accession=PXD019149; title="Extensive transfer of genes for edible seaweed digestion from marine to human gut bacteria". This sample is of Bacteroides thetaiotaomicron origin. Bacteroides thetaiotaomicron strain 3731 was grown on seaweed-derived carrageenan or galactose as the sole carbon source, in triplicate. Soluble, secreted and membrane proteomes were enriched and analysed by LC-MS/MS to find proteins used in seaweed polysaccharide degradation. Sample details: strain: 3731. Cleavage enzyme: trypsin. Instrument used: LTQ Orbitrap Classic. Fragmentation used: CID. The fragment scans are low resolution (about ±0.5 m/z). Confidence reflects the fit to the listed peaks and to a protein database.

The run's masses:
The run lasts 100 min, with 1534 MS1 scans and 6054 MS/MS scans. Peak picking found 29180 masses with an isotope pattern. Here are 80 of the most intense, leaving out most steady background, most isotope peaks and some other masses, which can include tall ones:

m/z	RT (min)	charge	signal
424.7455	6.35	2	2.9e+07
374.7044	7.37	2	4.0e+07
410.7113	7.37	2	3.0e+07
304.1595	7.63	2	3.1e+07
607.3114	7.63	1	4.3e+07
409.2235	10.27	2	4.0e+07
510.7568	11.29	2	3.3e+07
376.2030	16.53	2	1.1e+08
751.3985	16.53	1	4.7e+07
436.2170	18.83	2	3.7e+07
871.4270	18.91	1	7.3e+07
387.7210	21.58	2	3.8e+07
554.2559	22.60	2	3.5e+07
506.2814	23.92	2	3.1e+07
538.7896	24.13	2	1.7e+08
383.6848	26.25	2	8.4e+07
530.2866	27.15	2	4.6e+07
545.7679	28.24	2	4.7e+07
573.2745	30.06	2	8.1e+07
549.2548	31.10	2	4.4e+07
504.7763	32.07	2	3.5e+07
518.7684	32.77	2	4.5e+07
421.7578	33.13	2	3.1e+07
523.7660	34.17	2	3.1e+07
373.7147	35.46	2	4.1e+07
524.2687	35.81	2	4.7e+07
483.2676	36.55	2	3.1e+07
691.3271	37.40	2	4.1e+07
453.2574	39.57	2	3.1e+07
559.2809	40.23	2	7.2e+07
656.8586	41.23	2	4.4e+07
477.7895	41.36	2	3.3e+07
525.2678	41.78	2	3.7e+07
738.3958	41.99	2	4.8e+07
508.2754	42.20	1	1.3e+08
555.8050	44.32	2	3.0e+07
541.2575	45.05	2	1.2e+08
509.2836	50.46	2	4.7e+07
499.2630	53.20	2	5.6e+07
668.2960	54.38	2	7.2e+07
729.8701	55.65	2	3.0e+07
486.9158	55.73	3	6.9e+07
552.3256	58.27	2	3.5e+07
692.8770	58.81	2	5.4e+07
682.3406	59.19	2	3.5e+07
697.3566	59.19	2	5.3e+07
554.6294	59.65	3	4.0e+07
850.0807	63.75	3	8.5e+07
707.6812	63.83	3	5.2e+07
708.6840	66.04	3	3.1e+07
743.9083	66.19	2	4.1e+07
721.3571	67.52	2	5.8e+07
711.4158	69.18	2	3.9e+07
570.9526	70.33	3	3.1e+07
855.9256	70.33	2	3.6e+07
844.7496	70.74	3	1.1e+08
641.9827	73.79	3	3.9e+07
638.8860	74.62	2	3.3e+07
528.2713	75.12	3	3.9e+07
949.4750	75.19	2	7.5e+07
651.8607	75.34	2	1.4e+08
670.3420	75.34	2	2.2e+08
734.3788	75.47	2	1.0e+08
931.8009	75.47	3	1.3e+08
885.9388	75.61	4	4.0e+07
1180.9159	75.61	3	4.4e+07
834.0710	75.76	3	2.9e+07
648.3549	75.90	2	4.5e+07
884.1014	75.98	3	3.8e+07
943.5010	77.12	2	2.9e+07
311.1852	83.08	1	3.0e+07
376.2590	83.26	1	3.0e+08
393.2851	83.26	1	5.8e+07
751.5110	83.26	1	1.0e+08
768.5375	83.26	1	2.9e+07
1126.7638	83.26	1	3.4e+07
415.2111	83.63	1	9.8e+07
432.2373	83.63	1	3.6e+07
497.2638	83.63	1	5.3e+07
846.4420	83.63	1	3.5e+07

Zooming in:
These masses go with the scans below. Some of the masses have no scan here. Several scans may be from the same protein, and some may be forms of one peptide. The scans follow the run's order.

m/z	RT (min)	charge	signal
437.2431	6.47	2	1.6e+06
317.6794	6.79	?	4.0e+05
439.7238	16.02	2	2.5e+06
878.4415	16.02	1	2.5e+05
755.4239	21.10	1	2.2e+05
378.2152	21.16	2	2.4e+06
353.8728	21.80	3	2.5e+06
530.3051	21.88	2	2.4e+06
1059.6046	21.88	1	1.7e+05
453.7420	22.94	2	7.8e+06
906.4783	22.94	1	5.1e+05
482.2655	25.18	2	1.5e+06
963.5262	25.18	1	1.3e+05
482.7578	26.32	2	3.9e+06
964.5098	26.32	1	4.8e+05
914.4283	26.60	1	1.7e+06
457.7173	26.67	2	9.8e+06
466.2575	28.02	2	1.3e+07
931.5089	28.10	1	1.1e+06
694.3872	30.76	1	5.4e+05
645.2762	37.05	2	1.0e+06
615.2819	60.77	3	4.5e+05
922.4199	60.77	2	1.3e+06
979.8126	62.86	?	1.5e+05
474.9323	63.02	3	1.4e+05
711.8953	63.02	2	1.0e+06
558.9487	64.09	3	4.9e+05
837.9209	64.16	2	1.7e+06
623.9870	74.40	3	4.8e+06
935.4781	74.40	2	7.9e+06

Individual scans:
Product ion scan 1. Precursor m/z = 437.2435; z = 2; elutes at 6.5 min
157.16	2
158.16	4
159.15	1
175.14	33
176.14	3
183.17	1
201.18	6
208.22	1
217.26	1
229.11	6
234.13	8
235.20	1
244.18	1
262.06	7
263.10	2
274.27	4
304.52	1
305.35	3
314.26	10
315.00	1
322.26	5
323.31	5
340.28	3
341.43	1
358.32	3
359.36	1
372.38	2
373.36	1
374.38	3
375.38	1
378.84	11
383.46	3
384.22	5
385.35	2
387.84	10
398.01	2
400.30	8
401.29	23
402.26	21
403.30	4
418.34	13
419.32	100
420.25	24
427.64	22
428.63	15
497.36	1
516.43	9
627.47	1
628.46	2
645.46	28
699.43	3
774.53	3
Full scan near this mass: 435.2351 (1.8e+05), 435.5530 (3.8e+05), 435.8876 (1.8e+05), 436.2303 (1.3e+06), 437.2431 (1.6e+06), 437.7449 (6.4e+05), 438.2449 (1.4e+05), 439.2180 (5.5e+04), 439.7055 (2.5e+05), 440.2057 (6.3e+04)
Marked peaks: 175.14 is y1 | 274.27 is y2 | 516.43 is y4 | 645.46 is y5 | 774.53 is y6 | 387.84 is y6^2+ | 229.11 is b2 | 358.32 is b3 | 699.43 is b6 | 158.16 is y1-NH3 | 384.22 is y3-H2O | 314.26 is y5-H2O^2+ | 378.84 is y6-H2O^2+ | 340.28 is b3-H2O | 201.18 is a2 | 359.36 is b3 isotope
Possible peptides:
1. VEENKVR (confidence 99%)
From: Copper resistance protein NlpE (GAN59_02680, A0A6I0SDJ7)

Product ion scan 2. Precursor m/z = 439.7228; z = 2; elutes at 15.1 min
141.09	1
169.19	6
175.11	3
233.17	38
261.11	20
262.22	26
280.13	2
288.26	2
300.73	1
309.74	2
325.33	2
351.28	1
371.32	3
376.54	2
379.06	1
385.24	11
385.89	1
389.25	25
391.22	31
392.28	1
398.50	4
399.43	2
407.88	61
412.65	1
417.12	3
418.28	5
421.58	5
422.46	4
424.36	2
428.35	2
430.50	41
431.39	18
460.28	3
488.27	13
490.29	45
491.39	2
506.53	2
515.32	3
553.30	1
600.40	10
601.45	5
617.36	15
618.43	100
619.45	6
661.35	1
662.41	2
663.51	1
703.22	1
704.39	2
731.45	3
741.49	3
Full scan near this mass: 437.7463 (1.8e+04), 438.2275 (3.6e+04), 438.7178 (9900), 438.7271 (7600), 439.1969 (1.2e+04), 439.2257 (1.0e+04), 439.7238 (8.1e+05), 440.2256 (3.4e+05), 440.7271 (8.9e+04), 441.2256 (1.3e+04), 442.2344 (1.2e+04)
Marked peaks: 175.11 is y1 | 262.22 is y2 | 391.22 is y3 | 490.29 is y4 | 618.43 is y5 | 731.45 is y6 | 261.11 is b2 | 389.25 is b3 | 488.27 is b4 | 617.36 is b5 | 704.39 is b6 | 371.32 is b3-H2O | 233.17 is a2 | 460.28 is a4 | 600.40 is b5-NH3 or y5-H2O | 430.50 is precursor-H2O^2+ | 392.28 is y3 isotope | 491.39 is y4 isotope | 619.45 is y5 isotope
Possible peptides:
1. M(+15.99)IQVESR (confidence 99%)
From: Large ribosomal subunit protein uL14 (rplN, Q8A486)

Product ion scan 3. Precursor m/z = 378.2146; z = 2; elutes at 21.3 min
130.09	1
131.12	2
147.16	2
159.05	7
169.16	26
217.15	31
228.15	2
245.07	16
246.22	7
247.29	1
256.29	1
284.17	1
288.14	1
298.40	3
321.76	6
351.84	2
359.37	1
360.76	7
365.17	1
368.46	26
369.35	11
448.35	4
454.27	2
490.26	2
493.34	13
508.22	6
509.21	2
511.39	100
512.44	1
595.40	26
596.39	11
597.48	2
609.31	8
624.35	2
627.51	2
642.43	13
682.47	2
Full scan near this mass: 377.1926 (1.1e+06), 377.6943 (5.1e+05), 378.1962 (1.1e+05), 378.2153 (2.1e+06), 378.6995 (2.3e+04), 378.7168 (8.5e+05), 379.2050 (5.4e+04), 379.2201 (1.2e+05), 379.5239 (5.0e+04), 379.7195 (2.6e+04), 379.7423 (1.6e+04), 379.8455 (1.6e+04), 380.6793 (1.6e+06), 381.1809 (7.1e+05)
Marked peaks: 147.16 is y1 | 511.39 is y5 | 642.43 is y6 | 321.76 is y6^2+ | 245.07 is b2 | 609.31 is b6 | 493.34 is y5-H2O | 217.15 is a2 | 512.44 is y5 isotope
Possible peptides:
1. LMGGLHK (confidence 99%)
From: Large ribosomal subunit protein bL20 (rplT, Q8AAN9)

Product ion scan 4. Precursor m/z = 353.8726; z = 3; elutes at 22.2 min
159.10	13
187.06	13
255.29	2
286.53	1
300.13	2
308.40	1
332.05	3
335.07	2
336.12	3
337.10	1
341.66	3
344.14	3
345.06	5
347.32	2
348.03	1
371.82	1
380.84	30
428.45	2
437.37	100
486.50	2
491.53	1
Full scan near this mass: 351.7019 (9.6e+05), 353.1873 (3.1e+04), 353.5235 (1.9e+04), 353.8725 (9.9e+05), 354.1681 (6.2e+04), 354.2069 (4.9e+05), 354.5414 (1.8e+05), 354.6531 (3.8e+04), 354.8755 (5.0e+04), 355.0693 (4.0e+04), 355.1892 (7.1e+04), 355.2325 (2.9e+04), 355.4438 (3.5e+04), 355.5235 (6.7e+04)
Marked peaks: 332.05 is y6^2+ | 380.84 is y7^2+ | 437.37 is y8^2+ | 187.06 is b2 | 300.13 is b3 | 428.45 is y8-H2O^2+ | 159.10 is a2
Possible peptides:
1. SVIPSSDVKK (confidence 90%)
From: Large ribosomal subunit protein uL14 (rplN, Q8A486)

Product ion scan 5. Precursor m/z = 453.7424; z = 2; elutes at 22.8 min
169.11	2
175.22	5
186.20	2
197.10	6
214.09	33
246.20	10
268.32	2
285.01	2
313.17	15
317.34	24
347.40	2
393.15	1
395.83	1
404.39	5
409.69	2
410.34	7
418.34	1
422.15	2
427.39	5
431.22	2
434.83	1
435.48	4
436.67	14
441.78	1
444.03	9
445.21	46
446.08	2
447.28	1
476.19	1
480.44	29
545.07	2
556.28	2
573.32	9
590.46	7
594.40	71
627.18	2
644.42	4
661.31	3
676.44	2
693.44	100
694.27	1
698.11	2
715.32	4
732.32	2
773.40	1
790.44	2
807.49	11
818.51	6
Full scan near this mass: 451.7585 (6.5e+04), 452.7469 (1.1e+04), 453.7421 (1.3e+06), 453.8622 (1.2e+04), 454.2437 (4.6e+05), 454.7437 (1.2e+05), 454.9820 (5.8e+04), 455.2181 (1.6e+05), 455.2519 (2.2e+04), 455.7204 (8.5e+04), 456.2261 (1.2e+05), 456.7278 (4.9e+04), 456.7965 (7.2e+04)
Marked peaks: 175.22 is y1 | 246.20 is y2 | 317.34 is y3 | 480.44 is y4 | 594.40 is y5 | 693.44 is y6 | 807.49 is y7 | 404.39 is y7^2+ | 214.09 is b2 | 313.17 is b3 | 427.39 is b4 | 590.46 is b5 | 661.31 is b6 | 732.32 is b7 | 790.44 is y7-NH3 | 197.10 is b2-NH3 | 410.34 is b4-NH3 | 573.32 is b5-NH3 | 644.42 is b6-NH3 | 715.32 is b7-NH3 | 445.21 is precursor-H2O^2+ | 694.27 is y6 isotope
Possible peptides:
1. VNVNYAAR (confidence 99%)
From: Lipid-binding hydrolase (KHY35_06315, A0A943HNS1)

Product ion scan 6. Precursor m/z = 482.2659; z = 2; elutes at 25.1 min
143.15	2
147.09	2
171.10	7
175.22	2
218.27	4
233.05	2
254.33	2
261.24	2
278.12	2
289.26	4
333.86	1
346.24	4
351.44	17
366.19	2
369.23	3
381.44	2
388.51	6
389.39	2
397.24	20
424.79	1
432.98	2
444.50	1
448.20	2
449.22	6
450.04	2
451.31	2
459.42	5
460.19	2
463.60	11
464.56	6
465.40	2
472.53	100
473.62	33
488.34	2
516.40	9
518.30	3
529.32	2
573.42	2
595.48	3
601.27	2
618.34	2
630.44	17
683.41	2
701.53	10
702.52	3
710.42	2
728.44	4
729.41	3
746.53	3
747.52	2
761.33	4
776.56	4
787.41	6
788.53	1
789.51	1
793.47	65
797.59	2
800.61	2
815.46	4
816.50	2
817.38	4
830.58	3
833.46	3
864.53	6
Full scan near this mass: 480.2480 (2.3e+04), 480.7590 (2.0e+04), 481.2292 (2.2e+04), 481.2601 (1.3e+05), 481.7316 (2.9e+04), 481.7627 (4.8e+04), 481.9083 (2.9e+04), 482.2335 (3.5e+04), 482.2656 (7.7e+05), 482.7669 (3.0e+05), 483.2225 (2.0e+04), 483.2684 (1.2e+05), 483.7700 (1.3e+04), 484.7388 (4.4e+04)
Marked peaks: 218.27 is y2 | 346.24 is y3 | 459.42 is y4 | 516.40 is y5 | 630.44 is y6 | 793.47 is y7 | 397.24 is y7^2+ | 864.53 is y8 | 171.10 is b2 | 448.20 is b4 | 746.53 is b7 | 776.56 is y7-NH3 | 601.27 is b6-NH3 | 728.44 is b7-H2O | 143.15 is a2 | 747.52 is b7 isotope
Possible peptides:
1. VAYNGLQAK (confidence 99%)
From: OmpA family protein (BatF92_16560, A0A0P0FMW7)

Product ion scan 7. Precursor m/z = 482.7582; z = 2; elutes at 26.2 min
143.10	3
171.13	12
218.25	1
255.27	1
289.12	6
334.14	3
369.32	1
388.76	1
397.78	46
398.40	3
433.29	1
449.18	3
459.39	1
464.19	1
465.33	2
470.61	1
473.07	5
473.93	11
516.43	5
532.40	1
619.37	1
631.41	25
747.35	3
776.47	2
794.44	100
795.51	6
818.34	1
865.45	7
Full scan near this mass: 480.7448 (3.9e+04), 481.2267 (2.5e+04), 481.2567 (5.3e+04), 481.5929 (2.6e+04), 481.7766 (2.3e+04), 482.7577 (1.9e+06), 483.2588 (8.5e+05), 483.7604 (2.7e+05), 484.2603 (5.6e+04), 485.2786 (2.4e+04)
Relative to scan 6, the neutral mass is about 0.98 Da heavier. Recurring here: scan 6's b2, y2 and y5.
Marked peaks: 218.25 is y2 | 516.43 is y5 | 631.41 is y6 | 794.44 is y7 | 397.78 is y7^2+ | 865.45 is y8 | 171.13 is b2 | 334.14 is b3 | 449.18 is b4 | 619.37 is b6 | 747.35 is b7 | 776.47 is y7-H2O | 143.10 is a2 | 473.93 is precursor-H2O^2+ | 795.51 is y7 isotope
Possible peptides:
1. VAYN(+0.98)GLQAK (confidence 99%)
From: OmpA family protein (BatF92_16560, A0A0P0FMW7)

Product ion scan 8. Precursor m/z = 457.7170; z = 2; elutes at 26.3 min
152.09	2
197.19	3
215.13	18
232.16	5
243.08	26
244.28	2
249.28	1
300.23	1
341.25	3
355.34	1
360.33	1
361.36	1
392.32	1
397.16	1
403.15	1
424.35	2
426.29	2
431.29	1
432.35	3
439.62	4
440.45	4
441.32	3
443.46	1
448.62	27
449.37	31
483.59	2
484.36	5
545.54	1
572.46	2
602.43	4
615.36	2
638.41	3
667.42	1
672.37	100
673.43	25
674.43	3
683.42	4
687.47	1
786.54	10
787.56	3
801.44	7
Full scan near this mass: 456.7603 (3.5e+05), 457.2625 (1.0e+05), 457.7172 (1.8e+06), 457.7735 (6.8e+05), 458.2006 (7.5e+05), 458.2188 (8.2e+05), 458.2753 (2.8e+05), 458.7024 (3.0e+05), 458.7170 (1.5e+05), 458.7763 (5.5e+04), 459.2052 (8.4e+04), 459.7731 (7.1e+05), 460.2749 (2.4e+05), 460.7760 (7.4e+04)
Marked peaks: 484.36 is y4 | 672.37 is y6 | 801.44 is y7 | 243.08 is b2 | 215.13 is a2 | 448.62 is precursor-H2O^2+ | 673.43 is y6 isotope
Possible peptides:
1. LEGMSYSK (confidence 99%)
From: Large ribosomal subunit protein bL20 (rplT, Q8AAN9)

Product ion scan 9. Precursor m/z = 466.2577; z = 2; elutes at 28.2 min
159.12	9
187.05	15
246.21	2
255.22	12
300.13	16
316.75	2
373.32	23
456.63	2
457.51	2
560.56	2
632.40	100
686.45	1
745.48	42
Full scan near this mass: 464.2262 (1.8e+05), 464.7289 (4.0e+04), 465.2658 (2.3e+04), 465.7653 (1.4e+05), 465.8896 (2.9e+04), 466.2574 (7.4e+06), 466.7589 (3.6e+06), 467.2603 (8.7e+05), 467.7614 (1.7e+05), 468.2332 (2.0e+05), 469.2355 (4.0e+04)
Compared with scan 4, this peptide measures about 128.10 Da lighter. Recurring here: that scan's b2 and b3. Moved by the same mass, divided by the ion's charge: that scan's y8^2+ to 373.32 (y7^2+ here).
Marked peaks: 246.21 is y2 | 632.40 is y6 | 745.48 is y7 | 373.32 is y7^2+ | 187.05 is b2 | 300.13 is b3 | 686.45 is b7 | 159.12 is a2 | 457.51 is precursor-H2O^2+
Possible peptides:
1. SVIPSSDVK (confidence 90%)
From: Large ribosomal subunit protein uL14 (rplN, Q8A486)

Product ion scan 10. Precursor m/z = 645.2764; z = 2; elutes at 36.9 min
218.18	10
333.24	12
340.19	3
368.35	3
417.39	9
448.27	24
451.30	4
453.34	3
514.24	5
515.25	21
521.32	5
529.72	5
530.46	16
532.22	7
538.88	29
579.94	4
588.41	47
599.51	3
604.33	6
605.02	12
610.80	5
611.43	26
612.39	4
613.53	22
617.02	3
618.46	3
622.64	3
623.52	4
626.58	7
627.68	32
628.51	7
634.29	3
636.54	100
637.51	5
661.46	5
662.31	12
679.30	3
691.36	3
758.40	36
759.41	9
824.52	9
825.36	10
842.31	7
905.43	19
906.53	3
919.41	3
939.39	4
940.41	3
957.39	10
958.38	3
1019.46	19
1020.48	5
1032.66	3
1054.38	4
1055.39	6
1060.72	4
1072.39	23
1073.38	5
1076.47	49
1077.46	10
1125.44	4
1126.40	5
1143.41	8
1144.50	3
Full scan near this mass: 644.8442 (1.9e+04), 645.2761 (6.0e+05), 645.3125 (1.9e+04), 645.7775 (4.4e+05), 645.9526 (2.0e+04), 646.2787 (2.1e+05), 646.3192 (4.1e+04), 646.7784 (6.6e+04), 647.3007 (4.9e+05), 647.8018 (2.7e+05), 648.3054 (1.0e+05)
Marked peaks: 218.18 is y2 | 333.24 is y3 | 448.27 is y4 | 611.43 is y5 | 758.40 is y6 | 905.43 is y7 | 453.34 is y7^2+ | 1019.46 is y8 | 1076.47 is y9 | 538.88 is y9^2+ | 588.41 is y10^2+ | 532.22 is b6 | 679.30 is b7 | 842.31 is b8 | 957.39 is b9 | 1072.39 is b10 | 1143.41 is b11 | 514.24 is b6-H2O | 515.25 is b6-NH3 | 661.46 is b7-H2O | 662.31 is b7-NH3 | 824.52 is b8-H2O | 825.36 is b8-NH3 | 939.39 is b9-H2O | 1054.38 is b10-H2O | 1055.39 is b10-NH3 | 1125.44 is b11-H2O | 1126.40 is b11-NH3 | 636.54 is precursor-H2O^2+ | 612.39 is y5 isotope | 759.41 is y6 isotope | 906.53 is y7 isotope | 958.38 is b9 isotope | 1020.48 is y8 isotope | 1073.38 is b10 isotope | 1077.46 is y9 isotope | 1144.50 is b11 isotope
Possible peptides:
1. GGVGNM(+15.99)FYDDAK (confidence 99%)
From: OmpA family protein (BatF92_16560, A0A0P0FMW7)

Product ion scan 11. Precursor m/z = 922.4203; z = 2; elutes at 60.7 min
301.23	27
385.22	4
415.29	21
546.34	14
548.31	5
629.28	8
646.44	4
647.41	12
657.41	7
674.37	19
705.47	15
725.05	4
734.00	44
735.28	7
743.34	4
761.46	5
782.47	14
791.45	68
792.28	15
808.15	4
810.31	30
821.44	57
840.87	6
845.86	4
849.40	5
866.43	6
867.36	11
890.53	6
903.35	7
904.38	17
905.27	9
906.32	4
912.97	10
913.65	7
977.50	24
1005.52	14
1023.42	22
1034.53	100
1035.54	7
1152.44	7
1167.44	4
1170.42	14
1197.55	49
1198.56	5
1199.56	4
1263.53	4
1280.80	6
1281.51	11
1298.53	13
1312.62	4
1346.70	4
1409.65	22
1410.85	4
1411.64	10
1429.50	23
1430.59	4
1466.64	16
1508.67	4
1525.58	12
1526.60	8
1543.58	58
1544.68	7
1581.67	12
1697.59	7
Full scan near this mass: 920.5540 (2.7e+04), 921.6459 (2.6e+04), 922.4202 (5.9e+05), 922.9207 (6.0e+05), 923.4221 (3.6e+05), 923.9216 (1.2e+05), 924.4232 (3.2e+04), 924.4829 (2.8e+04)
Marked peaks: 301.23 is y3 | 415.29 is y4 | 546.34 is y5 | 674.37 is y6 | 821.44 is y7 | 977.50 is y9 | 1034.53 is y10 | 1197.55 is y11 | 1312.62 is y12 | 1409.65 is y13 | 705.47 is y13^2+ | 1466.64 is y14 | 734.00 is y14^2+ | 1581.67 is y15 | 791.45 is y15^2+ | 840.87 is y16^2+ | 647.41 is b6 | 810.31 is b7 | 867.36 is b8 | 1023.42 is b10 | 1170.42 is b11 | 1298.53 is b12 | 1429.50 is b13 | 1543.58 is b14 | 1697.59 is b16 | 903.35 is y8-NH3 | 629.28 is b6-H2O | 849.40 is b8-H2O | 1005.52 is b10-H2O | 1152.44 is b11-H2O | 1281.51 is b12-NH3 | 1411.64 is b13-H2O | 1525.58 is b14-H2O | 782.47 is y15-H2O^2+ or a7 | 913.65 is precursor-H2O^2+ | 1035.54 is y10 isotope | 1198.56 is y11 isotope | 1430.59 is b13 isotope | 1544.68 is b14 isotope
Possible peptides:
1. YVDGPDYGGVFQMNPGK (confidence 99%)
From: HIT family protein (BatF92_10550, A0A1H7PZA9)

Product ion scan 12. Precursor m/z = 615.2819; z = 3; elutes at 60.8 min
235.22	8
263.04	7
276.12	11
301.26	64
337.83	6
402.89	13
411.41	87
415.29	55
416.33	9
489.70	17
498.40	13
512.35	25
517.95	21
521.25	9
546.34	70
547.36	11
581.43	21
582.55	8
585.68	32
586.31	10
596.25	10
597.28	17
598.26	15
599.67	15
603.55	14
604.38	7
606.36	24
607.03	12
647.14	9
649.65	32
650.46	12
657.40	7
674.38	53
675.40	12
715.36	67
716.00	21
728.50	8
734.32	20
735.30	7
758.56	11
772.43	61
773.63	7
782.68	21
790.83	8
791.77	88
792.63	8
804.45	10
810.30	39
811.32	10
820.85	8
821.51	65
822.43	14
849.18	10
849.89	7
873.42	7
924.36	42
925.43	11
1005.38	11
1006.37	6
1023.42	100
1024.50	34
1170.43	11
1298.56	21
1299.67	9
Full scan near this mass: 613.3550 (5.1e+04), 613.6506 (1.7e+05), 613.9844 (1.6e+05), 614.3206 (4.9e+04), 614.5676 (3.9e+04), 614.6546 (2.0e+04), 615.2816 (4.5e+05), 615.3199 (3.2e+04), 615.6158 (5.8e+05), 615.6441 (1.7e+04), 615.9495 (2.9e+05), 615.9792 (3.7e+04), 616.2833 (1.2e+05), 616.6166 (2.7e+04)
The same neutral mass as scan 11, at another charge and at about the same time. The peaks in common include scan 11's b12, y3, y4, y5, y6, y7, y14^2+ and y15^2+.
Marked peaks: 301.26 is y3 | 415.29 is y4 | 546.34 is y5 | 674.38 is y6 | 337.83 is y6^2+ | 821.51 is y7 | 411.41 is y7^2+ | 489.70 is y9^2+ | 517.95 is y10^2+ | 599.67 is y11^2+ | 734.32 is y14^2+ | 791.77 is y15^2+ | 263.04 is b2 | 647.14 is b6 | 810.30 is b7 | 924.36 is b9 | 1023.42 is b10 | 512.35 is b10^2+ | 1170.43 is b11 | 585.68 is b11^2+ | 1298.56 is b12 | 649.65 is b12^2+ | 715.36 is b13^2+ | 772.43 is b14^2+ | 820.85 is b15^2+ | 804.45 is y7-NH3 | 235.22 is a2 | 416.33 is y4 isotope | 547.36 is y5 isotope | 675.40 is y6 isotope | 811.32 is b7 isotope | 822.43 is y7 isotope | 925.43 is b9 isotope | 1024.50 is b10 isotope | 1299.67 is b12 isotope
Possible peptides:
1. YVDGPDYGGVFQMNPGK (confidence 99%)
From: HIT family protein (BatF92_10550, A0A1H7PZA9)

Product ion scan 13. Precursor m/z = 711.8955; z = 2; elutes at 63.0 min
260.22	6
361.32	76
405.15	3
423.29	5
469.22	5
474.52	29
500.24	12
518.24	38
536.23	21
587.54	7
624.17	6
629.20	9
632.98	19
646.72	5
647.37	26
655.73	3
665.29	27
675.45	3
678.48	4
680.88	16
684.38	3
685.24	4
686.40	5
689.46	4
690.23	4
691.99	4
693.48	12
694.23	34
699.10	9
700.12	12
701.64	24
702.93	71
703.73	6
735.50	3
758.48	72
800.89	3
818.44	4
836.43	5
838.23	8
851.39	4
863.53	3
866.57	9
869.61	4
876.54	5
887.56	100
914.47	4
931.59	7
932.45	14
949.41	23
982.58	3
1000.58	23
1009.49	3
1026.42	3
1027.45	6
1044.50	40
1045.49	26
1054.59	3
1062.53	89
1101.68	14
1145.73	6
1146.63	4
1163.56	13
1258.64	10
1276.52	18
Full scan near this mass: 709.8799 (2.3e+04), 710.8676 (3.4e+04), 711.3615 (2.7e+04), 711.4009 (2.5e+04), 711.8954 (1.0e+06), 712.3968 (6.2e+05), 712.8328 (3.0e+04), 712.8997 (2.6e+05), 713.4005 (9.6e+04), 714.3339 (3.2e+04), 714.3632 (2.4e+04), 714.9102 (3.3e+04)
Marked peaks: 260.22 is y2 | 361.32 is y3 | 587.54 is y5 | 701.64 is y6 | 758.48 is y7 | 887.56 is y8 | 1000.58 is y9 | 1101.68 is y10 | 632.98 is y11^2+ | 423.29 is b4 | 536.23 is b5 | 665.29 is b6 | 836.43 is b8 | 949.41 is b9 | 1062.53 is b10 | 1163.56 is b11 | 1276.52 is b12 | 684.38 is y6-NH3 | 869.61 is y8-H2O | 982.58 is y9-H2O | 405.15 is b4-H2O | 518.24 is b5-H2O | 647.37 is b6-H2O | 818.44 is b8-H2O | 931.59 is b9-H2O | 932.45 is b9-NH3 | 1044.50 is b10-H2O | 1258.64 is b12-H2O | 702.93 is precursor-H2O^2+
Possible peptides:
1. GTYTLEGNILTLK (confidence 99%)
From: Copper resistance protein NlpE (GAN59_02680, A0A6I0SDJ7)

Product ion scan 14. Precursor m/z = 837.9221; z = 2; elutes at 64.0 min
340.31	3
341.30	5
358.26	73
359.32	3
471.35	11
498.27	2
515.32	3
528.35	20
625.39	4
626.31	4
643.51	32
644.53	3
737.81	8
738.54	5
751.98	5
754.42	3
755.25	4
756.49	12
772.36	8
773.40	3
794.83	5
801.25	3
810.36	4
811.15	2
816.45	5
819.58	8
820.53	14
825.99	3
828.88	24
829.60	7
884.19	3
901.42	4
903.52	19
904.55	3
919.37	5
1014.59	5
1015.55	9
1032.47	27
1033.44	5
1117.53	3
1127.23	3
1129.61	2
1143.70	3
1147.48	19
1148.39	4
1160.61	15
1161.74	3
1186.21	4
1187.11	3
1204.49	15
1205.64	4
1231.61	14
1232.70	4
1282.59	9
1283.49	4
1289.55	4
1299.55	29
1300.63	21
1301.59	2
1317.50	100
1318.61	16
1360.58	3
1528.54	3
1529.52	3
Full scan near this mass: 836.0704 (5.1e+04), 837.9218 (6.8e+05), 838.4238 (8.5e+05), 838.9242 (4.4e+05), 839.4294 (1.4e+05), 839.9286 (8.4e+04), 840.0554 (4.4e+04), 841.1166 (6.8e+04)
Marked peaks: 358.26 is y3 | 471.35 is y4 | 528.35 is y5 | 756.49 is y7 | 903.52 is y8 | 1160.61 is y10 | 1231.61 is y11 | 737.81 is y13^2+ | 515.32 is b5 | 772.36 is b7 | 919.37 is b8 | 1147.48 is b10 | 1204.49 is b11 | 1317.50 is b12 | 340.31 is y3-H2O | 498.27 is b5-NH3 | 754.42 is b7-H2O | 755.25 is b7-NH3 | 901.42 is b8-H2O | 1129.61 is b10-H2O | 1299.55 is b12-H2O | 643.51 is y6 or b6 | 1015.55 is y9-NH3 or b9-NH3 | 1032.47 is b9 or y9 | 828.88 is precursor-H2O^2+ | 359.32 is y3 isotope | 773.40 is b7 isotope | 904.55 is y8 isotope | 1148.39 is b10 isotope | 1161.74 is y10 isotope | 1205.64 is b11 isotope | 1232.70 is y11 isotope | 1318.61 is b12 isotope
Possible peptides:
1. LSNEAQEFLDGLPNK (confidence 99%)
From: Type II toxin-antitoxin system RelE/ParE family toxin (GAN91_28035, A0A6I0MLL3)

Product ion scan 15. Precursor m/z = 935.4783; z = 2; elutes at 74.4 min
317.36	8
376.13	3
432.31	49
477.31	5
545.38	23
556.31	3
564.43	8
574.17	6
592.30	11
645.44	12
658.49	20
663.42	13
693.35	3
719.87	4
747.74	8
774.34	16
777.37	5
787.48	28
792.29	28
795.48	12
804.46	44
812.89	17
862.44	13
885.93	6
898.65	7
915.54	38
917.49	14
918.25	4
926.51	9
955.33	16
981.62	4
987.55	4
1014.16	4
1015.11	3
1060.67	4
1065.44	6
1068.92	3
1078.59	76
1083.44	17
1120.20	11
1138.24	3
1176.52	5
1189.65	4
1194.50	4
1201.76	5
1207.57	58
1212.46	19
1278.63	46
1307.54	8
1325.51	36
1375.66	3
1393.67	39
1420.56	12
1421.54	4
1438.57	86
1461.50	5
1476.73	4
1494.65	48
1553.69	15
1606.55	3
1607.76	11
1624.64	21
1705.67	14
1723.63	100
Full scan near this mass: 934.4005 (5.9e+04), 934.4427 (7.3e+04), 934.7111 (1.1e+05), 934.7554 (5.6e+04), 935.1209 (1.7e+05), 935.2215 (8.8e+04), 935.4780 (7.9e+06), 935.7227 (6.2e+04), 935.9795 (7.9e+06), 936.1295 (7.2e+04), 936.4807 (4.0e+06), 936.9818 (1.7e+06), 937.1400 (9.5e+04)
Marked peaks: 317.36 is y3 | 432.31 is y4 | 545.38 is y5 | 658.49 is y6 | 787.48 is y7 | 915.54 is y8 | 1078.59 is y9 | 1207.57 is y10 | 1278.63 is y11 | 1393.67 is y12 | 1494.65 is y13 | 747.74 is y13^2+ | 1607.76 is y14 | 804.46 is y14^2+ | 885.93 is y15^2+ | 376.13 is b3 | 477.31 is b4 | 592.30 is b5 | 663.42 is b6 | 792.29 is b7 | 955.33 is b8 | 1083.44 is b9 | 1212.46 is b10 | 1325.51 is b11 | 1438.57 is b12 | 1553.69 is b13 | 1624.64 is b14 | 1723.63 is b15 | 1060.67 is y9-H2O | 1189.65 is y10-H2O | 1375.66 is y12-H2O | 1476.73 is y13-H2O | 795.48 is y14-H2O^2+ | 574.17 is b5-H2O | 645.44 is b6-H2O | 774.34 is b7-H2O | 1065.44 is b9-H2O | 1194.50 is b10-H2O | 1307.54 is b11-H2O | 1420.56 is b12-H2O | 1606.55 is b14-H2O | 1705.67 is b15-H2O | 564.43 is a5 | 926.51 is precursor-H2O^2+
Possible peptides:
1. VYLTDAEYQELIDAVK (confidence 99%)
From: HIT family protein (BatF92_10550, A0A1H7PZA9)

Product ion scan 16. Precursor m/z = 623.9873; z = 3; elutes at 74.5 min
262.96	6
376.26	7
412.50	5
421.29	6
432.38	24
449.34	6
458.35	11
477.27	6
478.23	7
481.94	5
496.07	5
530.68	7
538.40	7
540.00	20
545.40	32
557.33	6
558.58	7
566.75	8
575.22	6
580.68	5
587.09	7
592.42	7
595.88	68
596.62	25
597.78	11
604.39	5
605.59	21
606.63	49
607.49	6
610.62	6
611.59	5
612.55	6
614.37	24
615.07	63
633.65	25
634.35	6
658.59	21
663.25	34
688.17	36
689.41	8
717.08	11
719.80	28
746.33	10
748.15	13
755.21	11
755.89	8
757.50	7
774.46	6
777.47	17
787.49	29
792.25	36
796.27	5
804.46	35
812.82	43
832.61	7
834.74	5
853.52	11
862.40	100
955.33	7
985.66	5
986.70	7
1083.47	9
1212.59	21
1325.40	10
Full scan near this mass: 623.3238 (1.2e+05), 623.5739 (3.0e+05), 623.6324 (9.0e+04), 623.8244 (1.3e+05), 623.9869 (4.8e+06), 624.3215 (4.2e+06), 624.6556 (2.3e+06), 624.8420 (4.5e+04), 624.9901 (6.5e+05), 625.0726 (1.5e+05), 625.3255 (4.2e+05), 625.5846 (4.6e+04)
Same neutral mass as scan 15, in a different charge state and at about the same time. The peaks in common include scan 15's b9, b10, y4, y5, y6, y7, y13^2+ and y14^2+.
Marked peaks: 432.38 is y4 | 545.40 is y5 | 658.59 is y6 | 787.49 is y7 | 458.35 is y8^2+ | 540.00 is y9^2+ | 604.39 is y10^2+ | 748.15 is y13^2+ | 804.46 is y14^2+ | 376.26 is b3 | 477.27 is b4 | 592.42 is b5 | 792.25 is b7 | 955.33 is b8 | 478.23 is b8^2+ | 1083.47 is b9 | 1212.59 is b10 | 606.63 is b10^2+ | 719.80 is b12^2+ | 777.47 is b13^2+ | 812.82 is b14^2+ | 862.40 is b15^2+ | 774.46 is b7-H2O | 853.52 is b15-H2O^2+ | 663.25 is b6 or b11^2+
Possible peptides:
1. VYLTDAEYQELIDAVK (confidence 99%)
From: HIT family protein (BatF92_10550, A0A1H7PZA9)

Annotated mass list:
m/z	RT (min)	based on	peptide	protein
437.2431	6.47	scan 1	VEENKVR	Copper resistance protein NlpE (A0A6I0SDJ7)
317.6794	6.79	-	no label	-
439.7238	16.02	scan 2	M(+15.99)IQVESR	rplN
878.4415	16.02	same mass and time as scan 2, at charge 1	M(+15.99)IQVESR	rplN
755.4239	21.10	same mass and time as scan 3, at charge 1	LMGGLHK	rplT
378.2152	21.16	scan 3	LMGGLHK	rplT
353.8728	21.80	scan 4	SVIPSSDVKK	rplN
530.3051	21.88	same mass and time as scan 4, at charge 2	SVIPSSDVKK	rplN
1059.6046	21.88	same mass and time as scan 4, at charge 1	SVIPSSDVKK	rplN
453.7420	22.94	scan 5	VNVNYAAR	Lipid-binding hydrolase (A0A943HNS1)
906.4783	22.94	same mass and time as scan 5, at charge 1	VNVNYAAR	Lipid-binding hydrolase (A0A943HNS1)
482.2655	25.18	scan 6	VAYNGLQAK	OmpA family protein (A0A0P0FMW7)
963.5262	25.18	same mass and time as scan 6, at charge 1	VAYNGLQAK	OmpA family protein (A0A0P0FMW7)
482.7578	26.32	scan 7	VAYN(+0.98)GLQAK	OmpA family protein (A0A0P0FMW7)
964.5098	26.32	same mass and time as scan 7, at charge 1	VAYN(+0.98)GLQAK	OmpA family protein (A0A0P0FMW7)
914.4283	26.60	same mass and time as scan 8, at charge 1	LEGMSYSK	rplT
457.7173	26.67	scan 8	LEGMSYSK	rplT
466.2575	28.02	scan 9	SVIPSSDVK	rplN
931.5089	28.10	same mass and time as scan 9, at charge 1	SVIPSSDVK	rplN
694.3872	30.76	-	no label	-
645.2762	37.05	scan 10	GGVGNM(+15.99)FYDDAK	OmpA family protein (A0A0P0FMW7)
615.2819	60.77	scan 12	YVDGPDYGGVFQMNPGK	HIT family protein (A0A1H7PZA9)
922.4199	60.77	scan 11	YVDGPDYGGVFQMNPGK	HIT family protein (A0A1H7PZA9)
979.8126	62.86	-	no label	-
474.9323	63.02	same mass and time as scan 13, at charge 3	GTYTLEGNILTLK	Copper resistance protein NlpE (A0A6I0SDJ7)
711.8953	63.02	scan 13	GTYTLEGNILTLK	Copper resistance protein NlpE (A0A6I0SDJ7)
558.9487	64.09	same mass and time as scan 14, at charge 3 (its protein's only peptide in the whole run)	LSNEAQEFLDGLPNK	Type II toxin-antitoxin system RelE/ParE family toxin (A0A6I0MLL3) (rests on one peptide)
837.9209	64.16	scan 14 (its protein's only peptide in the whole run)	LSNEAQEFLDGLPNK	Type II toxin-antitoxin system RelE/ParE family toxin (A0A6I0MLL3) (rests on one peptide)
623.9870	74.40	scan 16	VYLTDAEYQELIDAVK	HIT family protein (A0A1H7PZA9)
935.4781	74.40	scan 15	VYLTDAEYQELIDAVK	HIT family protein (A0A1H7PZA9)

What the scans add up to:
- Scans 1 and 13: 2 peptides of Copper resistance protein NlpE (GAN59_02680, A0A6I0SDJ7). These scans cover residues 93-105 and 116-122 of its 144 residues.
- Scans 2, 4 and 9: 3 peptides of Large ribosomal subunit protein uL14 (rplN, Q8A486). These scans cover residues 1-7 and 45-54 of its 121 residues.
- Scans 3 and 8: 2 peptides of Large ribosomal subunit protein bL20 (rplT, Q8AAN9). These scans cover residues 71-85 of its 116 residues.
- Scans 6, 7 and 10: 2 peptides of OmpA family protein (BatF92_16560, A0A0P0FMW7). These scans cover residues 86-94 and 361-372 of its 381 residues.
- Scans 11, 12, 15 and 16: 2 peptides of HIT family protein (BatF92_10550, A0A1H7PZA9). These scans cover residues 106-138 of its 141 residues.